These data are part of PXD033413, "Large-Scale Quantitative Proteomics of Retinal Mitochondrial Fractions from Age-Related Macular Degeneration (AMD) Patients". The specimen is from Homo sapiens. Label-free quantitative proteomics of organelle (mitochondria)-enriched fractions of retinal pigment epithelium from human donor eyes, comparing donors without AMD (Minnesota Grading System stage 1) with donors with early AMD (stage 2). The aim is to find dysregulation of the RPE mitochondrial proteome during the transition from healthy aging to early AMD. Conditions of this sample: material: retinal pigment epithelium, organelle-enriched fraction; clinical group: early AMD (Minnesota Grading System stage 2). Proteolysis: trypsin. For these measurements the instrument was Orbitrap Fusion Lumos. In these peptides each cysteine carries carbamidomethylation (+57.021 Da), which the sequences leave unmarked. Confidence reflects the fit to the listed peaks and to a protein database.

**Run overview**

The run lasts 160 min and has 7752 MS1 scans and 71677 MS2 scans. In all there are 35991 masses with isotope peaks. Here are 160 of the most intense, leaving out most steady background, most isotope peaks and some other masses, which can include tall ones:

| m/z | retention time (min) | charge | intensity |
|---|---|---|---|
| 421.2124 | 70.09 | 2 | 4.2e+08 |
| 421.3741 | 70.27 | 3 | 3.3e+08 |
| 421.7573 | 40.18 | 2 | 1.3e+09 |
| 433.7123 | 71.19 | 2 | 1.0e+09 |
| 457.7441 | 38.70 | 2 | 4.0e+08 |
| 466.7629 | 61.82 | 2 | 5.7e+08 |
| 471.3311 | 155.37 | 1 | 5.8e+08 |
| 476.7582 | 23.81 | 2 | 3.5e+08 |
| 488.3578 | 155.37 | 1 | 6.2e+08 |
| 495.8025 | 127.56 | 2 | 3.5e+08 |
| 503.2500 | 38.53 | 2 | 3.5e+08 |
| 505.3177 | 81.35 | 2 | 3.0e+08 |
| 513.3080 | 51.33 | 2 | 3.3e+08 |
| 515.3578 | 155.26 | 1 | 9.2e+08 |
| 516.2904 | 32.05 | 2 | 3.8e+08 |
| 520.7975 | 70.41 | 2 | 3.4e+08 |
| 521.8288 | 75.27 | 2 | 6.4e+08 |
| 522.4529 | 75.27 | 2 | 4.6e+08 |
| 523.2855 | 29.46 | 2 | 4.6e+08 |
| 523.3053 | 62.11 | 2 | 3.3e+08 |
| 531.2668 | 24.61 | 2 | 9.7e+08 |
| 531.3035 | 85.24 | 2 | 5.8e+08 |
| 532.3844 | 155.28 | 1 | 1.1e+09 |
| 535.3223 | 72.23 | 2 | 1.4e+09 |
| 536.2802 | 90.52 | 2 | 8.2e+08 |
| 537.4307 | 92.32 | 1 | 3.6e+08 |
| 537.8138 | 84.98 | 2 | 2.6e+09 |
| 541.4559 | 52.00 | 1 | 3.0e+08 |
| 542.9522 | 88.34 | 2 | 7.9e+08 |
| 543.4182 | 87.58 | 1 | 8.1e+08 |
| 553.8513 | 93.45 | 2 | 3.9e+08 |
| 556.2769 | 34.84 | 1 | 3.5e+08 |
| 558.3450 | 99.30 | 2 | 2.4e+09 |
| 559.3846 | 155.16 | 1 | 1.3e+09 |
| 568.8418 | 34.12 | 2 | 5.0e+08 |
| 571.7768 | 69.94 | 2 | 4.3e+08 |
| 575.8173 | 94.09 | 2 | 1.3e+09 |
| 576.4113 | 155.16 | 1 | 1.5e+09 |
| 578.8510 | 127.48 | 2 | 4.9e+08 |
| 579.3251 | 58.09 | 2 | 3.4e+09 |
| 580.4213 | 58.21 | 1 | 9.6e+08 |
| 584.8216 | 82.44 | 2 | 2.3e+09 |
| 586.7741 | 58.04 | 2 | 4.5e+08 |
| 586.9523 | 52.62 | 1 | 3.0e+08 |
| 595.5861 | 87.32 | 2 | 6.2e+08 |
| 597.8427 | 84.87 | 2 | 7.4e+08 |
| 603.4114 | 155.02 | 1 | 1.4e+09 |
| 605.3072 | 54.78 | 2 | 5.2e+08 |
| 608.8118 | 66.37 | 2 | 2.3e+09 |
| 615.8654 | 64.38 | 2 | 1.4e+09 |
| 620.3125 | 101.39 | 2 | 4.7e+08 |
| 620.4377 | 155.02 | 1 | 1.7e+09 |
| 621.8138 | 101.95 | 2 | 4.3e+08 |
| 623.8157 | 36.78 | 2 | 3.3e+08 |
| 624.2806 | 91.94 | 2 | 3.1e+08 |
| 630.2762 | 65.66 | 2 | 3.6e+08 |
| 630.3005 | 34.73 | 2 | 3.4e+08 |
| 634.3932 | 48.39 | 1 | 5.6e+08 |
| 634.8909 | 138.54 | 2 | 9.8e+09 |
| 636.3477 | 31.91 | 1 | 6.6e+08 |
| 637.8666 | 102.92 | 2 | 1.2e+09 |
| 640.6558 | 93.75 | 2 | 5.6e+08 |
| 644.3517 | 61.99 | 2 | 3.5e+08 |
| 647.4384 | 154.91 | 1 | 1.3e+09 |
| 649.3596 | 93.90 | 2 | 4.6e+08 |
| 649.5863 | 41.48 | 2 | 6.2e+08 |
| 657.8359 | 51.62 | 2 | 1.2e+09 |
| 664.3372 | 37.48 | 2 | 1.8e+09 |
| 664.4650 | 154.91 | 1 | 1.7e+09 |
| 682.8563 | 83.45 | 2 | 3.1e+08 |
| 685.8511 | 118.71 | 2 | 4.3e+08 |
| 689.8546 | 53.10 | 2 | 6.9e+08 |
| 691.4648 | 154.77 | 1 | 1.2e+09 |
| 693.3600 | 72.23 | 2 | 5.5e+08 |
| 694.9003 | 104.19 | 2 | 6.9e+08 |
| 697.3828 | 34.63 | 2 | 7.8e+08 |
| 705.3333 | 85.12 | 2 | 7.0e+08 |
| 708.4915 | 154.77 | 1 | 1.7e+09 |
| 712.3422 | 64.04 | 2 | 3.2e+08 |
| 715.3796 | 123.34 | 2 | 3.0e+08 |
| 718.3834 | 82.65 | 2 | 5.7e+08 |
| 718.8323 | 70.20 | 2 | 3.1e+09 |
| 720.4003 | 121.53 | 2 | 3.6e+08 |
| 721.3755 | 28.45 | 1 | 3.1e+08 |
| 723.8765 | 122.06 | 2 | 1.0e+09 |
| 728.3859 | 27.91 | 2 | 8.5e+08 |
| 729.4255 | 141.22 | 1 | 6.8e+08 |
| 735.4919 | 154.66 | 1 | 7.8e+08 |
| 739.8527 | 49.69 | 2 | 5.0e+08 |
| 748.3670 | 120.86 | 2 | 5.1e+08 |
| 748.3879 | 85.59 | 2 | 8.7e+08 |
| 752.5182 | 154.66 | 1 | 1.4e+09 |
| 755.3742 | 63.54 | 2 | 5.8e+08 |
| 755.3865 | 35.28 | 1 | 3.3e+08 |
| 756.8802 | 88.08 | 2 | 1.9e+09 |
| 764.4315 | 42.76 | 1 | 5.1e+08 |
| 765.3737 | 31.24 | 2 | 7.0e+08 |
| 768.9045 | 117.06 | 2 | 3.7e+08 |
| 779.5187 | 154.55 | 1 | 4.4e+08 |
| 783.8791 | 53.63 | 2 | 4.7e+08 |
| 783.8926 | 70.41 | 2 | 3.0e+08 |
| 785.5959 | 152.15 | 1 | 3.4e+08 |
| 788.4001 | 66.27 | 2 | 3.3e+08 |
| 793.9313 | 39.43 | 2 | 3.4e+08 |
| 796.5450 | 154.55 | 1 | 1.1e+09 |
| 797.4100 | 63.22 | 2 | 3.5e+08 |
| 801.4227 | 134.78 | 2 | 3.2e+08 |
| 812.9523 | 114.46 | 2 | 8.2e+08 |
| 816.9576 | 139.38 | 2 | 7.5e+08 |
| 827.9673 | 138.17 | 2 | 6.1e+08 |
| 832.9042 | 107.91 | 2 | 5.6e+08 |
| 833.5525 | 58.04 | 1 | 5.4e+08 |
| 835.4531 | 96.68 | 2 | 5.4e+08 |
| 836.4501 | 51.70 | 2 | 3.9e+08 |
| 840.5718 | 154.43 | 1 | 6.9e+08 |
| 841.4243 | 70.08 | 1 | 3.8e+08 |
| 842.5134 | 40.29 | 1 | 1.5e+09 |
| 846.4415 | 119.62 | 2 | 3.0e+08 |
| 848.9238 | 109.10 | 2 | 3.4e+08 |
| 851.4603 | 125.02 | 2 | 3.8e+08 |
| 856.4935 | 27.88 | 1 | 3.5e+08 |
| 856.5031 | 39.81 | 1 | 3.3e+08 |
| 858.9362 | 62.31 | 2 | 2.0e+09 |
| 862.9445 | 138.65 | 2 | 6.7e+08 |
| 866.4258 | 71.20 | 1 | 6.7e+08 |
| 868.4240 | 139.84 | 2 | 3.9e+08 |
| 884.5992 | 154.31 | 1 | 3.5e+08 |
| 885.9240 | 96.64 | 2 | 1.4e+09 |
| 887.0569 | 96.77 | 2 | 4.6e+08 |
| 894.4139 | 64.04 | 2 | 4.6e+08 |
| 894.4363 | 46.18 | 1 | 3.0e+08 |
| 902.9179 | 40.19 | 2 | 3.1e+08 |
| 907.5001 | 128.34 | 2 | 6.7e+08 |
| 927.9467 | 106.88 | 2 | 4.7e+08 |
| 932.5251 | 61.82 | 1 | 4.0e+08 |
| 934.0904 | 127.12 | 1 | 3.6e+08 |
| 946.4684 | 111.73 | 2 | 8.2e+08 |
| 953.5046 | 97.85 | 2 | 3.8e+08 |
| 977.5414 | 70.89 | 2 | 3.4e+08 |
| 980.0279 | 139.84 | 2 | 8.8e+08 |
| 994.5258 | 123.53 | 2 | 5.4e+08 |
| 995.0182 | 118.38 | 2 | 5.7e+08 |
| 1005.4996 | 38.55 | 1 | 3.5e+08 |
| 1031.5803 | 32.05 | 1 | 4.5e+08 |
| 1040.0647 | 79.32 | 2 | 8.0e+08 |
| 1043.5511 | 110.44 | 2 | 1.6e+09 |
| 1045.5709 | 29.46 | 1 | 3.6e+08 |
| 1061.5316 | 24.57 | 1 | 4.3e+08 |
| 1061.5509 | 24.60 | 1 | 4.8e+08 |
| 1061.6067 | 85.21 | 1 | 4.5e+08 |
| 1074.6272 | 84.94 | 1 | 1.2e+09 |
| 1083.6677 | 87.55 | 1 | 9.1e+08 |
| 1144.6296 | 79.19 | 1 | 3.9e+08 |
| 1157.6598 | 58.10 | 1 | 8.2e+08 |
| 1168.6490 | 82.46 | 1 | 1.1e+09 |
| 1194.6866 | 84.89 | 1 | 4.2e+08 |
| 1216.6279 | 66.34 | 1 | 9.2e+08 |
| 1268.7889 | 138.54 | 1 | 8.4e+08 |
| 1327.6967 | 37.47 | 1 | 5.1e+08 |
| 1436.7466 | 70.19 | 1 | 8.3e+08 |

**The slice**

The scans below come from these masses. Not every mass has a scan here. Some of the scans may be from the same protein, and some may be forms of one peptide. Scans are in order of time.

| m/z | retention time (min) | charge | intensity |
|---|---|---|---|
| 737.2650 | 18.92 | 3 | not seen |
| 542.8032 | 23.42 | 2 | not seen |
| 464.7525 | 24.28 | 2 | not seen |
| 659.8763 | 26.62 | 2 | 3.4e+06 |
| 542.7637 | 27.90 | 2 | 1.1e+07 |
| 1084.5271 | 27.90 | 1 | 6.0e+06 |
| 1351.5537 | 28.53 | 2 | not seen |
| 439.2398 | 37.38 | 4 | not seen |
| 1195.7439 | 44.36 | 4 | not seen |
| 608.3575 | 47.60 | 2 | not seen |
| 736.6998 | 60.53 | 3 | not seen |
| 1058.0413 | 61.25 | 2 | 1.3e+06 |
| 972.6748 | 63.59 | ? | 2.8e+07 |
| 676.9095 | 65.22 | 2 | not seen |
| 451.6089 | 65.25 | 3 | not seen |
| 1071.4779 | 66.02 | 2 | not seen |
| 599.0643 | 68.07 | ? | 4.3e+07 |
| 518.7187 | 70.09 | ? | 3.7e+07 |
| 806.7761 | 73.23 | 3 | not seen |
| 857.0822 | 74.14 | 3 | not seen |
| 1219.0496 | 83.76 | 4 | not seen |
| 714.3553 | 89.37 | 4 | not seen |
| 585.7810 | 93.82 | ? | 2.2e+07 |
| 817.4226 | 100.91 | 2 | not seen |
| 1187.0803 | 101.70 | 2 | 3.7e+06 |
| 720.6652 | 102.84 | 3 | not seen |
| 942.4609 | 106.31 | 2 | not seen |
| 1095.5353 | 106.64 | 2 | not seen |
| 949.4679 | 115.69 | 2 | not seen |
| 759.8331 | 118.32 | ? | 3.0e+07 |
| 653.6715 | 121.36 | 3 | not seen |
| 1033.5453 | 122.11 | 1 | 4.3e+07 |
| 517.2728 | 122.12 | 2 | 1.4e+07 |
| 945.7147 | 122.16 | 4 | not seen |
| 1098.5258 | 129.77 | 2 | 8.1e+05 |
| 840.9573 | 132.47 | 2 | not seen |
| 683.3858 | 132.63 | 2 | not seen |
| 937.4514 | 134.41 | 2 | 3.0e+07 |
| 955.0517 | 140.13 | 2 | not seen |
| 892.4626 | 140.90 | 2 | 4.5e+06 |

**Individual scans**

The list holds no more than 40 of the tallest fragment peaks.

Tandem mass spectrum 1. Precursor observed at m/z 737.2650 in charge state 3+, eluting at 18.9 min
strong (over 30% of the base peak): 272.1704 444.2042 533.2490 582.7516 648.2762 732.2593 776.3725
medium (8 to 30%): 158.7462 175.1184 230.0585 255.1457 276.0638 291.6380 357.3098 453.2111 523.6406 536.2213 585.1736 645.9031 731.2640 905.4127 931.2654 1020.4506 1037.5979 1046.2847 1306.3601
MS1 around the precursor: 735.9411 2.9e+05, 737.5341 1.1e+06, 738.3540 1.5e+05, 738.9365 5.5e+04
Assignment: CDGDHDCADGSDEKDCTPR
Match confidence: almost certain
Source protein: Prolow-density lipoprotein receptor-related protein 1 (LRP1, Q07954)
Peak annotations:
175.1184	y1
272.1704	y2
533.2490	y4
648.2762	y5
776.3725	y6
905.4127	y7
453.2111	y7++
1020.4506	y8
582.7516	y10++
276.0638	b2
585.1736	b5
931.2654	b8
1046.2847	b9
255.1457	y2-NH3
444.2042	y7-H2O++
731.2640	precursor-H2O+++

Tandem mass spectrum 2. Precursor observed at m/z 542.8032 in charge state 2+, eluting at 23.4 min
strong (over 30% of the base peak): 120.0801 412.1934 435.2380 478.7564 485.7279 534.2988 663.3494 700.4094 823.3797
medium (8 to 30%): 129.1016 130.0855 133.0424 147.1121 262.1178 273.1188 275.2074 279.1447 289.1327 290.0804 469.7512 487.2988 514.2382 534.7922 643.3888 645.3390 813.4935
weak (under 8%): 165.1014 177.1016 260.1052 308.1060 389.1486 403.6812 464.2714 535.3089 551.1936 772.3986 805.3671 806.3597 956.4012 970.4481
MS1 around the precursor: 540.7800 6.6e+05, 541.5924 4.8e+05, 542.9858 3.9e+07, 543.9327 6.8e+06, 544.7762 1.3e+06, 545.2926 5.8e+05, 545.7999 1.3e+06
Assignment: RRPGGWVEK
Match confidence: highly likely
Source protein: Sodium/potassium-transporting ATPase subunit alpha-1 (ATP1A1, P05023)
Peak annotations:
147.1121	y1
772.3986	y7
469.7512	b8++
129.1016	y1-H2O
130.0855	y1-NH3
534.2988	precursor-NH3++

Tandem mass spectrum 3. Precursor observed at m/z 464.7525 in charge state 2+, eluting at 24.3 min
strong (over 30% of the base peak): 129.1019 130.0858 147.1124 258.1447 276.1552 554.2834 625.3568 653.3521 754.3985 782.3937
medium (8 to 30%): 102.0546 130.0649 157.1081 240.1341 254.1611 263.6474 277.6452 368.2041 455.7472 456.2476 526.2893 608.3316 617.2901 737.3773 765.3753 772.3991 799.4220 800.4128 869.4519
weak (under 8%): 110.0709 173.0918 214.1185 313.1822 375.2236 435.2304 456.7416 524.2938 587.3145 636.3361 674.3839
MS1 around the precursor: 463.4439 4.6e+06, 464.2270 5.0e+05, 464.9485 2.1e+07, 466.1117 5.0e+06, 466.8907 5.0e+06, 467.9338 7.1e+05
Assignment: RPGGWVEK
Match confidence: almost certain
Source protein: Sodium/potassium-transporting ATPase subunit alpha-1 (ATP1A1, P05023)
Peak annotations:
147.1124	y1
276.1552	y2
375.2236	y3
772.3991	y7
254.1611	b2
368.2041	b4
554.2834	b5
277.6452	b5++
653.3521	b6
782.3937	b7
129.1019	y1-H2O
130.0858	y1-NH3
258.1447	y2-H2O
526.2893	a5
625.3568	a6
754.3985	a7
455.7472	precursor-H2O++
102.0546	Imm-E

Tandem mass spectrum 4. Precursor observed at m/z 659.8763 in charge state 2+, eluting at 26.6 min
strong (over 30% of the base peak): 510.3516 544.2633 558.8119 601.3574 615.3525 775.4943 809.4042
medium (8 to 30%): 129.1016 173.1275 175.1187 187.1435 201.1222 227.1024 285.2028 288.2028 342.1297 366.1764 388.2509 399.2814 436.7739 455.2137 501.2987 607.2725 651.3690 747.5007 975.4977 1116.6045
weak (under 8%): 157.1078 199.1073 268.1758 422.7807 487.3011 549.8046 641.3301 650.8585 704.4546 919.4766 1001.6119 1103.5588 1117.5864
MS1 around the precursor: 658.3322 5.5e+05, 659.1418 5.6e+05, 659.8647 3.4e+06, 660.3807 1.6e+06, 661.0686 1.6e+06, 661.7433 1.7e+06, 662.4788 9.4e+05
Assignment: RKPKPPAPEDLA
Match confidence: almost certain
Source protein: Long-chain-fatty-acid--CoA ligase 1 (ACSL1, P33121)
Peak annotations:
544.2633	y5
809.4042	y8
285.2028	b2
510.3516	b4
704.4546	b6
775.4943	b7
388.2509	b7++
436.7739	b8++
501.2987	b9++
558.8119	b10++
615.3525	b11++
268.1758	b2-NH3
549.8046	b10-H2O++
747.5007	a7
651.3690	precursor-NH3++
199.1073	internal-PE-CO
227.1024	internal-PE
342.1297	internal-PED
455.2137	internal-PEDL
607.2725	internal-PPAPED

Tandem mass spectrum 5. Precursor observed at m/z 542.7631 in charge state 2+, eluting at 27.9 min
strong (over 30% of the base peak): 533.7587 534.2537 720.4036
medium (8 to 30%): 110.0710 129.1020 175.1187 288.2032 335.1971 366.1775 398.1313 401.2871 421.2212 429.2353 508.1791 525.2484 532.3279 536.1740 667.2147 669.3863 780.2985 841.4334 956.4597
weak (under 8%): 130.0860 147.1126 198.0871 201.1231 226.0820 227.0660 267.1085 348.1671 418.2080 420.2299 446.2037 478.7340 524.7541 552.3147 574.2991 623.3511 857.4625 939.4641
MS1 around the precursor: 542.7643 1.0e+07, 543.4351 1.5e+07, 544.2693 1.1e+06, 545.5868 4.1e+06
Assignment: QDGDHMIIR
Match confidence: almost certain
Source protein: Retinol-binding protein 1 (RBP1, P09455)
Peak annotations:
175.1187	y1
288.2032	y2
401.2871	y3
532.3279	y4
669.3863	y5
335.1971	y5++
841.4334	y7
421.2212	y7++
956.4597	y8
478.7340	y8++
226.0820	b2-H2O
227.0660	b2-NH3
398.1313	b4-H2O
536.1740	b5-NH3
667.2147	b6-NH3
780.2985	b7-NH3
533.7587	precursor-H2O++
534.2537	precursor-NH3++
110.0710	Imm-H

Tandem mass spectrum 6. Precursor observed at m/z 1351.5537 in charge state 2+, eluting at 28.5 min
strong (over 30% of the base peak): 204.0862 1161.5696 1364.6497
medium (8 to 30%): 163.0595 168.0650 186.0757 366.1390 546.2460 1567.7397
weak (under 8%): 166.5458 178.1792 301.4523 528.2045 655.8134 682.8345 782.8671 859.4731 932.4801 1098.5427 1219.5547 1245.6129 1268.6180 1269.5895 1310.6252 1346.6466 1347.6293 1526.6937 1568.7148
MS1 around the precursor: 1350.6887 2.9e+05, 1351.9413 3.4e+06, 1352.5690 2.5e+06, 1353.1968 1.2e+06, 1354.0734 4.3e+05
Assignment: unassigned

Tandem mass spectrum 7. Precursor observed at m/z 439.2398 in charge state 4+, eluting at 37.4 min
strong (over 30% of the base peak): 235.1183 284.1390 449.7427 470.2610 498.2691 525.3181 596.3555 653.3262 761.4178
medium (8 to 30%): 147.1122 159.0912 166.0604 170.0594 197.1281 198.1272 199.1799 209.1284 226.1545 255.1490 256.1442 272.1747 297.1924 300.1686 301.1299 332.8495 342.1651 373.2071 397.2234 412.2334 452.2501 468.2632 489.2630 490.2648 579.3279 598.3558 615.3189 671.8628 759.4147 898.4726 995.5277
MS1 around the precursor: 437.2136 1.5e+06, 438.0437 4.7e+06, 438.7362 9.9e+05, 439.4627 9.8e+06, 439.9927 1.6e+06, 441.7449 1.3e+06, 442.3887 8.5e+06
Assignment: KPWLAYPHYKPPEK
Match confidence: almost certain
Source protein: Prenylcysteine oxidase 1 (PCYOX1, Q9UHG3)
Peak annotations:
147.1122	y1
373.2071	y3
470.2610	y4
598.3558	y5
761.4178	y6
898.4726	y7
449.7427	y7++
995.5277	y8
498.2691	y8++
615.3189	y10++
671.8628	y11++
226.1545	b2
412.2334	b3
525.3181	b4
596.3555	b5
759.4147	b6
452.2501	y4-H2O
489.2630	y8-H2O++
209.1284	b2-NH3
579.3279	b5-NH3
235.1183	internal-PH
256.1442	internal-PW-CO
272.1747	internal-WL-CO
284.1390	internal-PW
300.1686	internal-WL
301.1299	internal-HY
397.2234	internal-PWL
468.2632	internal-PWLA
159.0912	Imm-W

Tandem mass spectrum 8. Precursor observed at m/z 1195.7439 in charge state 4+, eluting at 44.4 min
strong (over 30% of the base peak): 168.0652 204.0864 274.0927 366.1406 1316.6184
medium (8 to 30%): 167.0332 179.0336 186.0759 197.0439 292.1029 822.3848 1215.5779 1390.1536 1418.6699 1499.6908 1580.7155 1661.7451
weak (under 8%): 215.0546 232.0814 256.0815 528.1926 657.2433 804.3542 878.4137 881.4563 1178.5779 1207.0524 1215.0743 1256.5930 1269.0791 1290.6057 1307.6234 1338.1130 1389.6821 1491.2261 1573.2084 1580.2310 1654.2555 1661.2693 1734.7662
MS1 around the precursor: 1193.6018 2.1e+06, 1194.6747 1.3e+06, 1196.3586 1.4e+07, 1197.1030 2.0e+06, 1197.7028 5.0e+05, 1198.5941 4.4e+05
Assignment: unassigned

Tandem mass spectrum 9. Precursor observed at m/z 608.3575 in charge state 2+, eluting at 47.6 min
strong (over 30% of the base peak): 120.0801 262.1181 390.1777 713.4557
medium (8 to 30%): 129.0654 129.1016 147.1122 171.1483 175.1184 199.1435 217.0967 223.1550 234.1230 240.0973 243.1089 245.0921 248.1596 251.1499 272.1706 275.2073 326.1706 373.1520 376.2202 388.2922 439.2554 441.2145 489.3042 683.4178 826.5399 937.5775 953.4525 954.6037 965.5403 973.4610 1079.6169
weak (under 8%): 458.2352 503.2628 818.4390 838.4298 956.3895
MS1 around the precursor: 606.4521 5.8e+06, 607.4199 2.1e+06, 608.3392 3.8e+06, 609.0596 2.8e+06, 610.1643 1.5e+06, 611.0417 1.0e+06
Assignment: FNQLPVELKK
Match confidence: almost certain
Source protein: Palmitoyl-protein thioesterase ABHD10, mitochondrial (ABHD10, Q9NUJ1)
Peak annotations:
147.1122	y1
275.2073	y2
388.2922	y3
713.4557	y6
826.5399	y7
954.6037	y8
262.1181	b2
390.1777	b3
503.2628	b4
129.1016	y1-H2O
937.5775	y8-NH3
245.0921	b2-NH3
373.1520	b3-NH3
234.1230	a2
243.1089	internal-NQ
326.1706	internal-PVE
439.2554	internal-LPVE
120.0801	Imm-F

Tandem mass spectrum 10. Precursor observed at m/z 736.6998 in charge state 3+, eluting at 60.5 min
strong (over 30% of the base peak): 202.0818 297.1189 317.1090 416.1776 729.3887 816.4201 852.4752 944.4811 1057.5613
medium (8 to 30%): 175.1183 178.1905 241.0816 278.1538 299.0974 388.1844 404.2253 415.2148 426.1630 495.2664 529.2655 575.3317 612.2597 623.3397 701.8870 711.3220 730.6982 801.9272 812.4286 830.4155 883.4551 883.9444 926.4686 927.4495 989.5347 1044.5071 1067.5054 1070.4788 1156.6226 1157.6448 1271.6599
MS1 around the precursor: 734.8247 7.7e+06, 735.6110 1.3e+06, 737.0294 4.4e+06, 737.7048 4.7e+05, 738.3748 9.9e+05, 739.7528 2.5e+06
Assignment: QGQEYEAGGSVIHPLNLHMK
Match confidence: highly likely
Source protein: Prenylcysteine oxidase 1 (PCYOX1, Q9UHG3)
Peak annotations:
278.1538	y2
415.2148	y3
852.4752	y7
989.5347	y8
495.2664	y8++
701.8870	y13++
801.9272	y15++
883.4551	y16++
297.1189	b3-NH3
426.1630	b4-NH3
730.6982	precursor-H2O+++
202.0818	internal-GGS
575.3317	internal-PLNLH

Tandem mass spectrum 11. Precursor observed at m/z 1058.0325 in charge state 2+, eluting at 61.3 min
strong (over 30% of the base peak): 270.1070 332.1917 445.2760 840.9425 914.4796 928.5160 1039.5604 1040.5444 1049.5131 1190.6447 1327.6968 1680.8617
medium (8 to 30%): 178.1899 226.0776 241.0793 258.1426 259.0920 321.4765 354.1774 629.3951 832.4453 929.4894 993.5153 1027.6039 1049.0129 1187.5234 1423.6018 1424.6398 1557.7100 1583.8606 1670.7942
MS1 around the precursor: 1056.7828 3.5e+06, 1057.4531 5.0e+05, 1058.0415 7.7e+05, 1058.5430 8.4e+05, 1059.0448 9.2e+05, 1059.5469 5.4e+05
Assignment: ASEFPGAQHYVGGNAALIGQK
Match confidence: almost certain
Source protein: ADP-dependent glucokinase (ADPGK, Q9BRR6)
Peak annotations:
332.1917	y3
445.2760	y4
629.3951	y6
928.5160	y10
1027.6039	y11
1190.6447	y12
1327.6968	y13
1680.8617	y17
840.9425	y17++
914.4796	y18++
1557.7100	b16
1670.7942	b17
258.1426	y2-NH3
832.4453	y17-NH3++
270.1070	b3-H2O
1049.0129	precursor-H2O++
1049.5131	precursor-NH3++
354.1774	internal-PGAQ

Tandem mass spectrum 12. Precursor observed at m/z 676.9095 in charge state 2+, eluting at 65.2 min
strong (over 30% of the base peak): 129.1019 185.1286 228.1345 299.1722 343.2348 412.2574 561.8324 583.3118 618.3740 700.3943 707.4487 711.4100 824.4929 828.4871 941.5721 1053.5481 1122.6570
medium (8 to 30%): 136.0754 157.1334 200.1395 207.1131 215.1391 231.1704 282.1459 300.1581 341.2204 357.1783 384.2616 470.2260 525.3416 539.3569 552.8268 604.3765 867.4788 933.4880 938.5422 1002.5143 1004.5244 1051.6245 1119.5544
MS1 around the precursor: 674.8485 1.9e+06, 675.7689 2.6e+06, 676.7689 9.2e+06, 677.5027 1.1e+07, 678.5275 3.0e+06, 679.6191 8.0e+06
Assignment: IANLLKPDKEIV
Match confidence: almost certain
Source protein: Retinol-binding protein 1 (RBP1, P09455)
Peak annotations:
231.1704	y2
700.3943	y6
828.4871	y7
941.5721	y8
185.1286	b2
299.1722	b3
412.2574	b4
525.3416	b5
1122.6570	b10
561.8324	b10++
618.3740	b11++
282.1459	b3-NH3
552.8268	b10-H2O++
157.1334	a2
384.2616	a4
200.1395	internal-NL-CO
228.1345	internal-NL
341.2204	internal-NLL
470.2260	internal-PDKE
583.3118	internal-PDKEI

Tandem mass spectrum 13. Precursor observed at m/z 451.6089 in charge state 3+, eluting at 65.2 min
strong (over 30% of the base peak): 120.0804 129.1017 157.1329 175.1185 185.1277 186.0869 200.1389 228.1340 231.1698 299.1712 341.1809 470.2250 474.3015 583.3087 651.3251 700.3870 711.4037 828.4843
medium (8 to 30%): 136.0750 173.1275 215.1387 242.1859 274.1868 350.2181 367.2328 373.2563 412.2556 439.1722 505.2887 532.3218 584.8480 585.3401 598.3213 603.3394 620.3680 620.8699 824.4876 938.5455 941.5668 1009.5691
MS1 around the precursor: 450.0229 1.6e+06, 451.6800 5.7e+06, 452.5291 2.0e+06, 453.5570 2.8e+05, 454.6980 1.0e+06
Same neutral mass as scan 12, in a different charge state and at about the same time. The peaks in common include scan 12's b2, b3, b4, y2, y6, y7 and y8.
Assignment: IANLLKPDKEIV
Match confidence: almost certain
Source protein: Retinol-binding protein 1 (RBP1, P09455)
Peak annotations:
231.1698	y2
603.3394	y5
700.3870	y6
828.4843	y7
941.5668	y8
584.8480	y10++
620.3680	y11++
185.1277	b2
299.1712	b3
412.2556	b4
367.2328	b7-NH3++
157.1329	a2
341.1809	internal-KPD
470.2250	internal-PDKE
583.3087	internal-PDKEI
620.8699	y11++ M+1

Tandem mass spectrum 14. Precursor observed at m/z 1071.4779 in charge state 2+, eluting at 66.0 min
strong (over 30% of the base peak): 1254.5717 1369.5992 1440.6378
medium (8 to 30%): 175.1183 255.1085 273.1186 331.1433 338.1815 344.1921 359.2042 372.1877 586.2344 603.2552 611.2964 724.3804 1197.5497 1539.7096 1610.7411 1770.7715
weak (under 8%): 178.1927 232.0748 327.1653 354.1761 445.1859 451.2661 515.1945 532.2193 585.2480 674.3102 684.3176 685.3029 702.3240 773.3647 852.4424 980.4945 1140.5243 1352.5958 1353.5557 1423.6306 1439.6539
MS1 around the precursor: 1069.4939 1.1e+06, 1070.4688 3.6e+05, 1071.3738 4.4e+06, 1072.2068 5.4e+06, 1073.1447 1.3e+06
Assignment: GTNVCAVAN[Deamidated]GGCQQLCLYR
Match confidence: almost certain
Source protein: Prolow-density lipoprotein receptor-related protein 1 (LRP1, Q07954)
Peak annotations:
175.1183	y1
338.1815	y2
451.2661	y3
611.2964	y4
724.3804	y5
852.4424	y6
980.4945	y7
1140.5243	y8
1197.5497	y9
1254.5717	y10
1369.5992	y11
685.3029	y11++
1440.6378	y12
1539.7096	y13
1610.7411	y14
1770.7715	y15
273.1186	b3
372.1877	b4
532.2193	b5
603.2552	b6
702.3240	b7
773.3647	b8
255.1085	b3-H2O
354.1761	b4-H2O
515.1945	b5-NH3
585.2480	b6-H2O
586.2344	b6-NH3
684.3176	b7-H2O
344.1921	a4
232.0748	internal-CA
331.1433	internal-VCA
445.1859	internal-NVCA

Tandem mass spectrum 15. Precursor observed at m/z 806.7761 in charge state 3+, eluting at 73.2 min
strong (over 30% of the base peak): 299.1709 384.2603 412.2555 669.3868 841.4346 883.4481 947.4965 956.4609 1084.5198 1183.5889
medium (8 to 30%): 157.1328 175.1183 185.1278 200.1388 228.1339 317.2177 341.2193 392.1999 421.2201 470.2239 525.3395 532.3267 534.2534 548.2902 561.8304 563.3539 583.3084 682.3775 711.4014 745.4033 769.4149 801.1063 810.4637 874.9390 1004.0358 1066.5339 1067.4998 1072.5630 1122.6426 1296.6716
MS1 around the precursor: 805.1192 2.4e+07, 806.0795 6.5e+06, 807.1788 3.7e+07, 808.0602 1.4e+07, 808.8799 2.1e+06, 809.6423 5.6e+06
Relative to scan 13, this peptide measures about 1065.50 Da heavier. The peaks in common include scan 13's b2, b3 and b4. Moved by the same mass: that scan's y2 to 1296.6716 (y11 here).
Assignment: IANLLKPDKEIVQDGDHMIIR
Match confidence: almost certain
Source protein: Retinol-binding protein 1 (RBP1, P09455)
Peak annotations:
175.1183	y1
532.3267	y4
669.3868	y5
841.4346	y7
421.2201	y7++
956.4609	y8
1084.5198	y9
1183.5889	y10
1296.6716	y11
883.4481	y15++
947.4965	y16++
1004.0358	y17++
745.4033	y19+++
185.1278	b2
299.1709	b3
412.2555	b4
525.3395	b5
1122.6426	b10
561.8304	b10++
384.2603	y3-NH3
470.2239	y8-NH3++
1067.4998	y9-NH3
534.2534	y9-NH3++
874.9390	y15-NH3++
157.1328	a2
801.1063	precursor-NH3+++
200.1388	internal-NL-CO
228.1339	internal-NL
341.2193	internal-NLL
583.3084	internal-PDKEI
682.3775	internal-PDKEIV

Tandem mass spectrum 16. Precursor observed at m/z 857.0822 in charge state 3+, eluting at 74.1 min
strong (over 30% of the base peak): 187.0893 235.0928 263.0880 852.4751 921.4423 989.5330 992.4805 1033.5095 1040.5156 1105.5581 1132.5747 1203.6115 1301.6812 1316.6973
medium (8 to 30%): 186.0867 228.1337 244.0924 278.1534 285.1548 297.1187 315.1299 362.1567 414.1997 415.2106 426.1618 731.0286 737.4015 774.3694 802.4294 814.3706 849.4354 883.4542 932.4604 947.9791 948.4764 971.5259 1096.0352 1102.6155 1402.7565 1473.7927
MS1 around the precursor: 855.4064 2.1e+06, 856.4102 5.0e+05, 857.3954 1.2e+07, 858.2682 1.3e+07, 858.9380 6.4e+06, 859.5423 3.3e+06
Relative to scan 10, the neutral mass is about 361.15 Da heavier. The peaks in common include that scan's y2, y3, y7, y8 and y16++.
Assignment: MMVQGQEYEAGGSVIHPLNLHMK
Match confidence: almost certain
Source protein: Prenylcysteine oxidase 1 (PCYOX1, Q9UHG3)
Peak annotations:
278.1534	y2
415.2106	y3
852.4751	y7
989.5330	y8
1102.6155	y9
1402.7565	y13
1473.7927	y14
737.4015	y14++
883.4542	y16++
947.9791	y17++
1040.5156	y19++
263.0880	b2
362.1567	b3
1096.0352	y20-NH3++
235.0928	a2
186.0867	internal-QG
228.1337	internal-VQ
297.1187	internal-GQE-H2O
315.1299	internal-GQE
948.4764	y17++ M+1
Probable co-eluting peptide: VANEPVLAFTQGSPER (2+, m/z 857.94): b3 285.1548, b4 414.1997, y7 774.3694, y8 921.4423, y9 992.4805, y10 1105.5581, y12 1301.6812

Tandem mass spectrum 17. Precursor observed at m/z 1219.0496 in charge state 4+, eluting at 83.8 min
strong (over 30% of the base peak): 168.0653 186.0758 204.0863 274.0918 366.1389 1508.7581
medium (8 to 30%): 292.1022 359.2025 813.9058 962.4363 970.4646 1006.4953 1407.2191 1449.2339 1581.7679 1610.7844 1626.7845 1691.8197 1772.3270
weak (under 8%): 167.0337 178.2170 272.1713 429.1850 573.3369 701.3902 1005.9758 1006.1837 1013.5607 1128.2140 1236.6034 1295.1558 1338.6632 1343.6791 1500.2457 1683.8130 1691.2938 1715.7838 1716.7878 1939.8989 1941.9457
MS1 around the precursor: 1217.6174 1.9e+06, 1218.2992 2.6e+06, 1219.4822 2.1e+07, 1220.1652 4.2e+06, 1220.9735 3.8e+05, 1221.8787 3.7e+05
Assignment: unidentified

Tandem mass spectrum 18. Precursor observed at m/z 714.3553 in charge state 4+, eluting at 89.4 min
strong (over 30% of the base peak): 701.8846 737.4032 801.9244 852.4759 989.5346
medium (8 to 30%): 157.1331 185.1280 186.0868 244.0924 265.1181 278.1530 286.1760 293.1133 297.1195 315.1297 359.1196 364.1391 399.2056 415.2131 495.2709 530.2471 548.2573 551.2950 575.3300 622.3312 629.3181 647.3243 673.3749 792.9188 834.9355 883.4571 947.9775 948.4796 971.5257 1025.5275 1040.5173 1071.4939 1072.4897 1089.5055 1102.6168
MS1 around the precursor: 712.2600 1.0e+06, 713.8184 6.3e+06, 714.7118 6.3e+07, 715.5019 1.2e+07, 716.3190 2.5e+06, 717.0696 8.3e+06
Against scan 16, this peptide measures about 285.17 Da heavier. The peaks in common include scan 16's y3, y7, y8, y9, y14++, y16++, y17++ and y19++. Moved by the same mass: scan 16's b2 to 548.2573 (b5 here), b3 to 647.3243 (b6 here).
Assignment: LATMMVQGQEYEAGGSVIHPLNLHMK
Match confidence: almost certain
Source protein: Prenylcysteine oxidase 1 (PCYOX1, Q9UHG3)
Peak annotations:
278.1530	y2
415.2131	y3
852.4759	y7
989.5346	y8
495.2709	y8++
1102.6168	y9
673.3749	y12++
701.8846	y13++
737.4032	y14++
801.9244	y15++
883.4571	y16++
947.9775	y17++
1040.5173	y19++
185.1280	b2
286.1760	b3
548.2573	b5
647.3243	b6
1089.5055	b10
792.9188	y15-H2O++
399.2056	b4-H2O
530.2471	b5-H2O
629.3181	b6-H2O
1071.4939	b10-H2O
1072.4897	b10-NH3
157.1331	a2
186.0868	internal-QG
265.1181	internal-EY-CO
293.1133	internal-EY
297.1195	internal-GQE-H2O
315.1297	internal-GQE
575.3300	internal-PLNLH
948.4796	y17++ M+1

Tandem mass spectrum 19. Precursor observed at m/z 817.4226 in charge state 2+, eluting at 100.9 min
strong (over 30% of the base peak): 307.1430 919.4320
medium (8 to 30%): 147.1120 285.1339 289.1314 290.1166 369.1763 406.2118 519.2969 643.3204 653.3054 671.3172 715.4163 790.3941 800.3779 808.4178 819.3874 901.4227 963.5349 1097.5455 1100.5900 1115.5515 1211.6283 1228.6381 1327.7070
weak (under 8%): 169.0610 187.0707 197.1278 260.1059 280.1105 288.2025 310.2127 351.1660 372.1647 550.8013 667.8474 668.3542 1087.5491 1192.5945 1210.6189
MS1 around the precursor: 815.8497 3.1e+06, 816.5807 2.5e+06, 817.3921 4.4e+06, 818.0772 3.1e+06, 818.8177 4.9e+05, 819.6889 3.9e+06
Assignment: EGISFHFTPVLVCK
Match confidence: almost certain
Source protein: ADP-dependent glucokinase (ADPGK, Q9BRR6)
Peak annotations:
147.1120	y1
307.1430	y2
406.2118	y3
519.2969	y4
715.4163	y6
963.5349	y8
1100.5900	y9
550.8013	y9++
667.8474	y11++
187.0707	b2
671.3172	b6
919.4320	b8
1115.5515	b10
1228.6381	b11
1327.7070	b12
289.1314	y2-H2O
290.1166	y2-NH3
169.0610	b2-H2O
369.1763	b4-H2O
653.3054	b6-H2O
800.3779	b7-H2O
901.4227	b8-H2O
1097.5455	b10-H2O
1210.6189	b11-H2O
643.3204	a6
808.4178	precursor-H2O++
197.1278	internal-PV
260.1059	internal-VC
285.1339	internal-FH
310.2127	internal-PVL
372.1647	internal-SFH
668.3542	y11++ M+1
1211.6283	b11-H2O M+1

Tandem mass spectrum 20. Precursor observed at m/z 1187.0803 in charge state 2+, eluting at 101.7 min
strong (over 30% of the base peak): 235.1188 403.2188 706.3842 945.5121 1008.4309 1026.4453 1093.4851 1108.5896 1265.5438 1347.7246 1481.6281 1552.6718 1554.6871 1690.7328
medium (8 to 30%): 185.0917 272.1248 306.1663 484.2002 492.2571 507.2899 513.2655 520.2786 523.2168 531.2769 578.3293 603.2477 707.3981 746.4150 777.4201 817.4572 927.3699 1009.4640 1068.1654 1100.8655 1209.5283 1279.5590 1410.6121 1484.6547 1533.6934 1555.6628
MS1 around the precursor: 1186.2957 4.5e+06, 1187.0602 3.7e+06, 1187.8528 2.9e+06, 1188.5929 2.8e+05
Assignment: GEEAGPEGEAVPAAPAGPALAQPSSL
Match confidence: about even
Source protein: Mitochondrial basic amino acids transporter (SLC25A29, Q8N8R3), if the peptide is right
Peak annotations:
306.1663	y3
403.2188	y4
531.2769	y5
1108.5896	y12
1347.7246	y15
927.3699	b10
1026.4453	b11
513.2655	y5-H2O
523.2168	b6-H2O
1008.4309	b11-H2O
272.1248	internal-PSS
484.2002	internal-PEGEA
507.2899	internal-PAGPAL
578.3293	internal-PALAQP

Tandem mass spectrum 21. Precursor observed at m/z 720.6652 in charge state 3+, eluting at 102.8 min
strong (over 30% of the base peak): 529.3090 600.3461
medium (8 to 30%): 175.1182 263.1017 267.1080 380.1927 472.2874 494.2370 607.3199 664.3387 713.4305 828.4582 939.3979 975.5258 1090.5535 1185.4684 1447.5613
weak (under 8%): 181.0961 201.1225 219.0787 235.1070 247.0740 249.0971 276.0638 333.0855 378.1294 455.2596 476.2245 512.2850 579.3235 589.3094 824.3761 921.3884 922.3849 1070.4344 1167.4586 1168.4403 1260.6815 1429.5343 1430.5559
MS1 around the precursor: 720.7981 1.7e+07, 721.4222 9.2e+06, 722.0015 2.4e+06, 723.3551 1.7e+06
Assignment: EHINLGCDMDFDIAGPSIR
Match confidence: almost certain
Source protein: Non-selective voltage-gated ion channel VDAC1 (VDAC1, P21796)
Peak annotations:
175.1182	y1
472.2874	y4
529.3090	y5
600.3461	y6
713.4305	y7
828.4582	y8
975.5258	y9
1090.5535	y10
267.1080	b2
380.1927	b3
494.2370	b4
607.3199	b5
664.3387	b6
824.3761	b7
939.3979	b8
1070.4344	b9
1185.4684	b10
1447.5613	b12
455.2596	y4-NH3
512.2850	y5-NH3
249.0971	b2-H2O
476.2245	b4-H2O
589.3094	b5-H2O
921.3884	b8-H2O
1167.4586	b10-H2O
1168.4403	b10-NH3
579.3235	a5
201.1225	internal-SI
219.0787	internal-DM-CO
235.1070	internal-DF-CO
247.0740	internal-DM
263.1017	internal-DF
276.0638	internal-CD
333.0855	internal-GCD
378.1294	internal-DFD
922.3849	b8-H2O M+1

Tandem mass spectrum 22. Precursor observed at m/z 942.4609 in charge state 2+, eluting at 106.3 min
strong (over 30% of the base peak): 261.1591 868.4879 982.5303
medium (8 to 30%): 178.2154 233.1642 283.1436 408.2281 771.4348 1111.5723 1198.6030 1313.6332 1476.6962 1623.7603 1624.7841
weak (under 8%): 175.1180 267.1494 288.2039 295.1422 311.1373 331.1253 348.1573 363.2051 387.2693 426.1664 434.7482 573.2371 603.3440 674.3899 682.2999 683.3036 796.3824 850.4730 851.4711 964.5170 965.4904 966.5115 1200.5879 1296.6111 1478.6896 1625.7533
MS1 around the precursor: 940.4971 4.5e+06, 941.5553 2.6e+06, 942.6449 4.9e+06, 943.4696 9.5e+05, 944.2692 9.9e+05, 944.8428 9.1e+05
Assignment: IFFYDSENPPASEVLR
Match confidence: almost certain
Source protein: Serum paraoxonase/arylesterase 1 (PON1, P27169)
Peak annotations:
175.1180	y1
288.2039	y2
387.2693	y3
603.3440	y5
771.4348	y7
868.4879	y8
434.7482	y8++
982.5303	y9
1111.5723	y10
1198.6030	y11
1313.6332	y12
1476.6962	y13
1623.7603	y14
261.1591	b2
408.2281	b3
850.4730	y8-H2O
964.5170	y9-H2O
1296.6111	y12-NH3
233.1642	a2
267.1494	internal-FF-CO
283.1436	internal-FY-CO
295.1422	internal-FF
311.1373	internal-FY
331.1253	internal-SEN
426.1664	internal-FYD
573.2371	internal-FFYD

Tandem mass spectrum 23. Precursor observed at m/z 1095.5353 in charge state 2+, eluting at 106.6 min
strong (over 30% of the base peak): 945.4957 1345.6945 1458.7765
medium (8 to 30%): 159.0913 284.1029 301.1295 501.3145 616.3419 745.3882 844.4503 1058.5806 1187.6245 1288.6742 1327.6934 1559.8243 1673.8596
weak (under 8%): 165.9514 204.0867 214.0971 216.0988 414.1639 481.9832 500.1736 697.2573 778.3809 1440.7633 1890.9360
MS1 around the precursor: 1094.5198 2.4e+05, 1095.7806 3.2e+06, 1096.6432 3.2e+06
Assignment: WNTDNTLGTEITVEDQLAR[Methyl]
Match confidence: more likely than not
Not ruled out: WNTDNTLGTEITVED[Methyl]QLAR [less likely]
Source protein: Non-selective voltage-gated ion channel VDAC1 (VDAC1, P21796)
Peak annotations for the leading candidate:
501.3145	y4
616.3419	y5
745.3882	y6
844.4503	y7
945.4957	y8
1058.5806	y9
1187.6245	y10
1288.6742	y11
1345.6945	y12
1458.7765	y13
1559.8243	y14
1673.8596	y15
301.1295	b2
1327.6934	y12-H2O
1440.7633	y13-H2O
284.1029	b2-NH3
500.1736	b4-NH3
216.0988	internal-NT
159.0913	Imm-W

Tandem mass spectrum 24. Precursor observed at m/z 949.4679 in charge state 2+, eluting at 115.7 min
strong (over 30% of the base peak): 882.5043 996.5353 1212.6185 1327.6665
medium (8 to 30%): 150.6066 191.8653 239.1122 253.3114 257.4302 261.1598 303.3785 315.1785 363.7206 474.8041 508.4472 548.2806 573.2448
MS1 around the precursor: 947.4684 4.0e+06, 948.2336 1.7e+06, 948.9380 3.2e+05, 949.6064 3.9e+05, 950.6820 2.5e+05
Assignment: IFFYDSENPPASE[Methyl]VLR
Match confidence: less likely
Not ruled out: IFFYDSENPPASEVLR[Methyl] [less likely]
Source protein: Serum paraoxonase/arylesterase 1 (PON1, P27169), if the peptide is right
Peak annotations for the leading candidate:
882.5043	y8
996.5353	y9
1212.6185	y11
1327.6665	y12
261.1598	b2

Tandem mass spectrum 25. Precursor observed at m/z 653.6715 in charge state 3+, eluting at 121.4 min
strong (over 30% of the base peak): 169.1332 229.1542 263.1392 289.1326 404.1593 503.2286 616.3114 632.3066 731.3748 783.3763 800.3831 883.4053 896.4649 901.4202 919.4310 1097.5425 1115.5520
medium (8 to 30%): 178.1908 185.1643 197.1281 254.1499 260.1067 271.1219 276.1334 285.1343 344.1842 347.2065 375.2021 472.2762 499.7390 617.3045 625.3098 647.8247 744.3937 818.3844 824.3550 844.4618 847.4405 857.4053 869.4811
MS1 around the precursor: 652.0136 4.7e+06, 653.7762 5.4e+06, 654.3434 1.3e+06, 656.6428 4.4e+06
Against scan 19, the neutral mass is about 325.16 Da heavier. Shared peaks include scan 19's b8 and b10. Shifted by that mass: scan 19's y1 to 472.2762 (y4 here), y2 to 632.3066 (y5 here), y3 to 731.3748 (y6 here), y4 to 844.4618 (y7 here).
Assignment: EGISFHFTPVLVCKDPI
Match confidence: almost certain
Source protein: ADP-dependent glucokinase (ADPGK, Q9BRR6)
Peak annotations:
229.1542	y2
344.1842	y3
472.2762	y4
632.3066	y5
731.3748	y6
844.4618	y7
818.3844	b7
919.4310	b8
1115.5520	b10
901.4202	b8-H2O
499.7390	b9-H2O++
1097.5425	b10-H2O
169.1332	internal-PV-CO
197.1281	internal-PV
260.1067	internal-VC
285.1343	internal-FH
289.1326	internal-CK
404.1593	internal-CKD
503.2286	internal-VCKD

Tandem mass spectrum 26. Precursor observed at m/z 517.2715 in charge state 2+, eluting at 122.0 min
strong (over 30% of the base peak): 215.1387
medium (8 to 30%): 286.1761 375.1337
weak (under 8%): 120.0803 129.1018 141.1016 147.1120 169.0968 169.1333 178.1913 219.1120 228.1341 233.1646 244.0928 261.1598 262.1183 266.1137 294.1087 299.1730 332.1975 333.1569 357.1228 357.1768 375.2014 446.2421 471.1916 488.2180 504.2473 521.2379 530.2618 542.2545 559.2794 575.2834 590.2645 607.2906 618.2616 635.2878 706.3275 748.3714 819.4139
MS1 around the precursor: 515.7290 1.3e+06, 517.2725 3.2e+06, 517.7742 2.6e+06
Assignment: FLNEMIAPV
Match confidence: almost certain
Source protein: Prenylcysteine oxidase 1 (PCYOX1, Q9UHG3)
Peak annotations:
215.1387	y2
286.1761	y3
261.1598	b2
375.2014	b3
504.2473	b4
635.2878	b5
748.3714	b6
819.4139	b7
618.2616	b5-NH3
233.1646	a2
607.2906	a5
141.1016	internal-AP-CO
169.0968	internal-AP
228.1341	internal-LN
244.0928	internal-NE
357.1228	internal-NEM-H2O
357.1768	internal-LNE
375.1337	internal-NEM
488.2180	internal-LNEM
120.0803	Imm-F

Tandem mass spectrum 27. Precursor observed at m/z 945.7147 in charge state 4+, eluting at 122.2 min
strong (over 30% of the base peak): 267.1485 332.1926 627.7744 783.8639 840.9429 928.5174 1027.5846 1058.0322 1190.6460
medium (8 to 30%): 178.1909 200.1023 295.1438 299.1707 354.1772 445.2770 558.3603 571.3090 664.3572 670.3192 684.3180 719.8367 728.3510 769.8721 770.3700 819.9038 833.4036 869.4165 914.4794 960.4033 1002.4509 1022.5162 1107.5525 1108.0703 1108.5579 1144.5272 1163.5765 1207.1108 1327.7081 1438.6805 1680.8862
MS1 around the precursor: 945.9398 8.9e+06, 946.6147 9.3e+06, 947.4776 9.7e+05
Relative to scan 11, the neutral mass is about 1664.78 Da heavier. Recurring here: scan 11's y4, y10, y11, y12, y13, y17, y17++ and y18++.
Assignment: FFSDKETFHDIAQVASEFPGAQHYVGGNAALIGQK
Match confidence: almost certain
Source protein: ADP-dependent glucokinase (ADPGK, Q9BRR6)
Peak annotations:
332.1926	y3
445.2770	y4
558.3603	y5
928.5174	y10
1027.5846	y11
1190.6460	y12
1327.7081	y13
664.3572	y13++
1680.8862	y17
840.9429	y17++
914.4794	y18++
1022.5162	y20++
1058.0322	y21++
1107.5525	y22++
1207.1108	y24++
295.1438	b2
1002.4509	b8
627.7744	b10++
684.3180	b11++
1438.6805	b12
719.8367	b12++
783.8639	b13++
833.4036	b14++
267.1485	a2
354.1772	a3
200.1023	internal-AQ
299.1707	internal-AQV

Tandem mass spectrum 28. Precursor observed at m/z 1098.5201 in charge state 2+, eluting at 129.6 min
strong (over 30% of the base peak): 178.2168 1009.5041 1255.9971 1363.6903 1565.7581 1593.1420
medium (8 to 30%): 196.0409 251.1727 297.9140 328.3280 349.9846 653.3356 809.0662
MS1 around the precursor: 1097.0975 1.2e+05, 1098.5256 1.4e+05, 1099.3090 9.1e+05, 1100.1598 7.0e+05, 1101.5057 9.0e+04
Assignment: SLDSDLSDGPVTVQEFMEVK
Match confidence: about even
Source protein: ARF GTPase-activating protein GIT2 (GIT2, Q14161), if the peptide is right
Peak annotations:
653.3356	y5
1009.5041	y8
1363.6903	y12
1565.7581	y14

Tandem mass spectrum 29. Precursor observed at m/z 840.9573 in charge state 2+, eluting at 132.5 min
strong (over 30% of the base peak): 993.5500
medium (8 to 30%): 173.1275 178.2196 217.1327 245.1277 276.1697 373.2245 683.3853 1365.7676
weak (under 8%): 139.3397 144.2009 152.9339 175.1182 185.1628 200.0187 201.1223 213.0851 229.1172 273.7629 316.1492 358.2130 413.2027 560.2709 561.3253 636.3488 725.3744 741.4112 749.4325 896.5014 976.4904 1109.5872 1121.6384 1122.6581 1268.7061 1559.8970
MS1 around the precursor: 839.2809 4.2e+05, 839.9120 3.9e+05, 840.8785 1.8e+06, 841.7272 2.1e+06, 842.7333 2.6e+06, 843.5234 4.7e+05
Assignment: SLDPFKPFIIFSNR
Match confidence: almost certain
Source protein: Prolow-density lipoprotein receptor-related protein 1 (LRP1, Q07954)
Peak annotations:
175.1182	y1
636.3488	y5
749.4325	y6
896.5014	y7
993.5500	y8
1121.6384	y9
561.3253	y9++
1268.7061	y10
1365.7676	y11
683.3853	y11++
201.1223	b2
316.1492	b3
413.2027	b4
560.2709	b5
173.1275	a2
213.0851	internal-DP
217.1327	internal-PF-CO
229.1172	internal-LD
245.1277	internal-PF
276.1697	internal-FK
358.2130	internal-PFI
373.2245	internal-PFK

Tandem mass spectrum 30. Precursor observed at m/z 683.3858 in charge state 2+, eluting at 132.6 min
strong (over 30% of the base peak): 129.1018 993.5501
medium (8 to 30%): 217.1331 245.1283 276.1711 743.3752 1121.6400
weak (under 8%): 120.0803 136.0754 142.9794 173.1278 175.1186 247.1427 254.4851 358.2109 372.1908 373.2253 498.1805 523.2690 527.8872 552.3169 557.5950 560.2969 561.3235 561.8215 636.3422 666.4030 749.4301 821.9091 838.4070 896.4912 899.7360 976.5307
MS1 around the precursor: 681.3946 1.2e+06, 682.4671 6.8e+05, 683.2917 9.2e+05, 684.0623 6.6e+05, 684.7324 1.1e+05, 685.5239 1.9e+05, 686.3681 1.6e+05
Relative to scan 29, the neutral mass is about 315.14 Da lighter. The peaks in common include scan 29's y1, y5, y6, y7, y8, y9 and y9++. Moved by the same mass: scan 29's b5 to 245.1283 (b2 here).
Assignment: PFKPFIIFSNR
Match confidence: almost certain
Source protein: Prolow-density lipoprotein receptor-related protein 1 (LRP1, Q07954)
Peak annotations:
175.1186	y1
523.2690	y4
636.3422	y5
749.4301	y6
896.4912	y7
993.5501	y8
1121.6400	y9
561.3235	y9++
245.1283	b2
373.2253	b3
976.5307	y8-NH3
552.3169	y9-H2O++
217.1331	a2
276.1711	internal-FK
358.2109	internal-PFI
120.0803	Imm-F

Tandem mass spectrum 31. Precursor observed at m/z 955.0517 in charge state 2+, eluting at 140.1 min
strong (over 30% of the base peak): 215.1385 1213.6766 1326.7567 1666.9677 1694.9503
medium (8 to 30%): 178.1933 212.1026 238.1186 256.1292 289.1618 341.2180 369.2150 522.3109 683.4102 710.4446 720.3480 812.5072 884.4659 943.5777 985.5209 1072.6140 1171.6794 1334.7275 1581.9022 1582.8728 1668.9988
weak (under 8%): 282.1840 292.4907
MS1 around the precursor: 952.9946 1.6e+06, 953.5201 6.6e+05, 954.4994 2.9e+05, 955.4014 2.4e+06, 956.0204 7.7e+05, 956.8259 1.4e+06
Assignment: RLLEVVTSISDIPTGIPV
Match confidence: highly likely
Source protein: ADP-dependent glucokinase (ADPGK, Q9BRR6)
Peak annotations:
215.1385	y2
710.4446	b6
1213.6766	b11
1326.7567	b12
1581.9022	b15
1694.9503	b16
1666.9677	a16
238.1186	internal-PTG-H2O
256.1292	internal-PTG
369.2150	internal-IPTG

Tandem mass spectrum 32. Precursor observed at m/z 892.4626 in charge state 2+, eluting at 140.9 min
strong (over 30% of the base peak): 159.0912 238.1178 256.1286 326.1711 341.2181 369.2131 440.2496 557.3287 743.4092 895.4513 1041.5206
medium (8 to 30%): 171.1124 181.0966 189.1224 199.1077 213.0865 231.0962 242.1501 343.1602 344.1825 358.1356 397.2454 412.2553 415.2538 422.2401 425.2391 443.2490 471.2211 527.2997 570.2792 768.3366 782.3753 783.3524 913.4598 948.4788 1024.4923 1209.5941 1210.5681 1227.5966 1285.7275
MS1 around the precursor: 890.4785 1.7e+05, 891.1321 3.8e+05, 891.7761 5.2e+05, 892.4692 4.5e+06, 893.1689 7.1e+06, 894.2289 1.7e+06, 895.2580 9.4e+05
Assignment: ETLVQDNIQWPTGLAV
Match confidence: highly likely
Source protein: Prolow-density lipoprotein receptor-related protein 1 (LRP1, Q07954)
Peak annotations:
189.1224	y2
557.3287	y6
743.4092	y7
231.0962	b2
344.1825	b3
443.2490	b4
913.4598	b8
1041.5206	b9
1227.5966	b10
171.1124	y2-H2O
341.2181	y4-H2O
213.0865	b2-H2O
326.1711	b3-H2O
425.2391	b4-H2O
782.3753	b7-H2O
783.3524	b7-NH3
895.4513	b8-H2O
1024.4923	b9-NH3
1209.5941	b10-H2O
1210.5681	b10-NH3
415.2538	a4
181.0966	internal-PT-H2O
199.1077	internal-PT
238.1178	internal-PTG-H2O
242.1501	internal-IQ
256.1286	internal-PTG
343.1602	internal-VQD
358.1356	internal-QDN
369.2131	internal-PTGL
440.2496	internal-PTGLA
471.2211	internal-QDNI
159.0912	Imm-W

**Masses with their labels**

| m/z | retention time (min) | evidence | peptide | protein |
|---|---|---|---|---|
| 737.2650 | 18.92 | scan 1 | CDGDHDCADGSDEKDCTPR | LRP1 |
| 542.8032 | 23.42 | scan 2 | RRPGGWVEK | ATP1A1 |
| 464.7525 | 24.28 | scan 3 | RPGGWVEK | ATP1A1 |
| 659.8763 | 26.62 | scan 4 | RKPKPPAPEDLA | ACSL1 |
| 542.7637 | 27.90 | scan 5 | QDGDHMIIR | RBP1 |
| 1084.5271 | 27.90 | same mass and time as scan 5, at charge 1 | QDGDHMIIR | RBP1 |
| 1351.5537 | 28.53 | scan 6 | unknown | - |
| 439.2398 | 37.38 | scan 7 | KPWLAYPHYKPPEK | PCYOX1 |
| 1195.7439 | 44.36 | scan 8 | unknown | - |
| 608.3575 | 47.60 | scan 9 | FNQLPVELKK | ABHD10 |
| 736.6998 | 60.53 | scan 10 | QGQEYEAGGSVIHPLNLHMK | PCYOX1 |
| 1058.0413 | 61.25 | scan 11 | ASEFPGAQHYVGGNAALIGQK | ADPGK |
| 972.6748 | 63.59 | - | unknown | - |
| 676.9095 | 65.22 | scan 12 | IANLLKPDKEIV | RBP1 |
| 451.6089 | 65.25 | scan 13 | IANLLKPDKEIV | RBP1 |
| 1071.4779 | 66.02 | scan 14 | GTNVCAVAN[Deamidated]GGCQQLCLYR | LRP1 |
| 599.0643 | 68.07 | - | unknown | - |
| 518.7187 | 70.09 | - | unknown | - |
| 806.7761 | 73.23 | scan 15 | IANLLKPDKEIVQDGDHMIIR | RBP1 |
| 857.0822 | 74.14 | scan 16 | MMVQGQEYEAGGSVIHPLNLHMK | PCYOX1 |
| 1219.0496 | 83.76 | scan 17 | unknown | - |
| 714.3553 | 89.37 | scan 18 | LATMMVQGQEYEAGGSVIHPLNLHMK | PCYOX1 |
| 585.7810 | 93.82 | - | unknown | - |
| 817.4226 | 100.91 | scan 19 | EGISFHFTPVLVCK | ADPGK |
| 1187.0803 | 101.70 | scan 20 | GEEAGPEGEAVPAAPAGPALAQPSSL (uncertain) | SLC25A29, if the peptide is right |
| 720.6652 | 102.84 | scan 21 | EHINLGCDMDFDIAGPSIR | VDAC1 |
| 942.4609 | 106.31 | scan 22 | IFFYDSENPPASEVLR | PON1 |
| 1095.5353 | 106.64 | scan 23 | WNTDNTLGTEITVEDQLAR[Methyl] (site uncertain) | VDAC1 |
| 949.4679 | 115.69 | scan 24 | IFFYDSENPPASE[Methyl]VLR (only a guess) | PON1, if the peptide is right |
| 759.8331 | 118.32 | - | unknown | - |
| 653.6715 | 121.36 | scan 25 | EGISFHFTPVLVCKDPI | ADPGK |
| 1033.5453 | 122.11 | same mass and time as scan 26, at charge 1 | FLNEMIAPV | PCYOX1 |
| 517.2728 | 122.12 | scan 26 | FLNEMIAPV | PCYOX1 |
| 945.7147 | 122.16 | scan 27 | FFSDKETFHDIAQVASEFPGAQHYVGGNAALIGQK | ADPGK |
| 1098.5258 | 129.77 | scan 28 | SLDSDLSDGPVTVQEFMEVK (uncertain) | GIT2, if the peptide is right |
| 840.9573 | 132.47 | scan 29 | SLDPFKPFIIFSNR | LRP1 |
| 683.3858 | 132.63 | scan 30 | PFKPFIIFSNR | LRP1 |
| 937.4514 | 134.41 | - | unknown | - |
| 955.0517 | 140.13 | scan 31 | RLLEVVTSISDIPTGIPV | ADPGK |
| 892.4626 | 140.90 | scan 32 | ETLVQDNIQWPTGLAV | LRP1 |

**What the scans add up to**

- Scans 1, 14, 29, 30 and 32: 5 peptides of Prolow-density lipoprotein receptor-related protein 1 (LRP1, Q07954). These scans cover residues 1263-1276, 2155-2173, 3594-3612 and 4037-4052 of its 4544 residues.
- Scans 2 and 3: 2 peptides of Sodium/potassium-transporting ATPase subunit alpha-1 (ATP1A1, P05023). These scans cover residues 1011-1019 of its 1023 residues.
- Scans 5, 12, 13 and 15: 3 peptides of Retinol-binding protein 1 (RBP1, P09455). These scans cover residues 33-53 of its 135 residues.
- Scans 7, 10, 16, 18 and 26: 5 peptides of Prenylcysteine oxidase 1 (PCYOX1, Q9UHG3). These scans cover residues 75-100, 212-220 and 431-444 of its 505 residues.
- Scans 11, 19, 25, 27 and 31: 5 peptides of ADP-dependent glucokinase (ADPGK, Q9BRR6). These scans cover residues 132-166, 277-294 and 458-474 of its 497 residues.
- Scans 21 and 23: 2 peptides of Non-selective voltage-gated ion channel VDAC1 (VDAC1, P21796). These scans cover residues 75-93 and 121-139 of its 283 residues.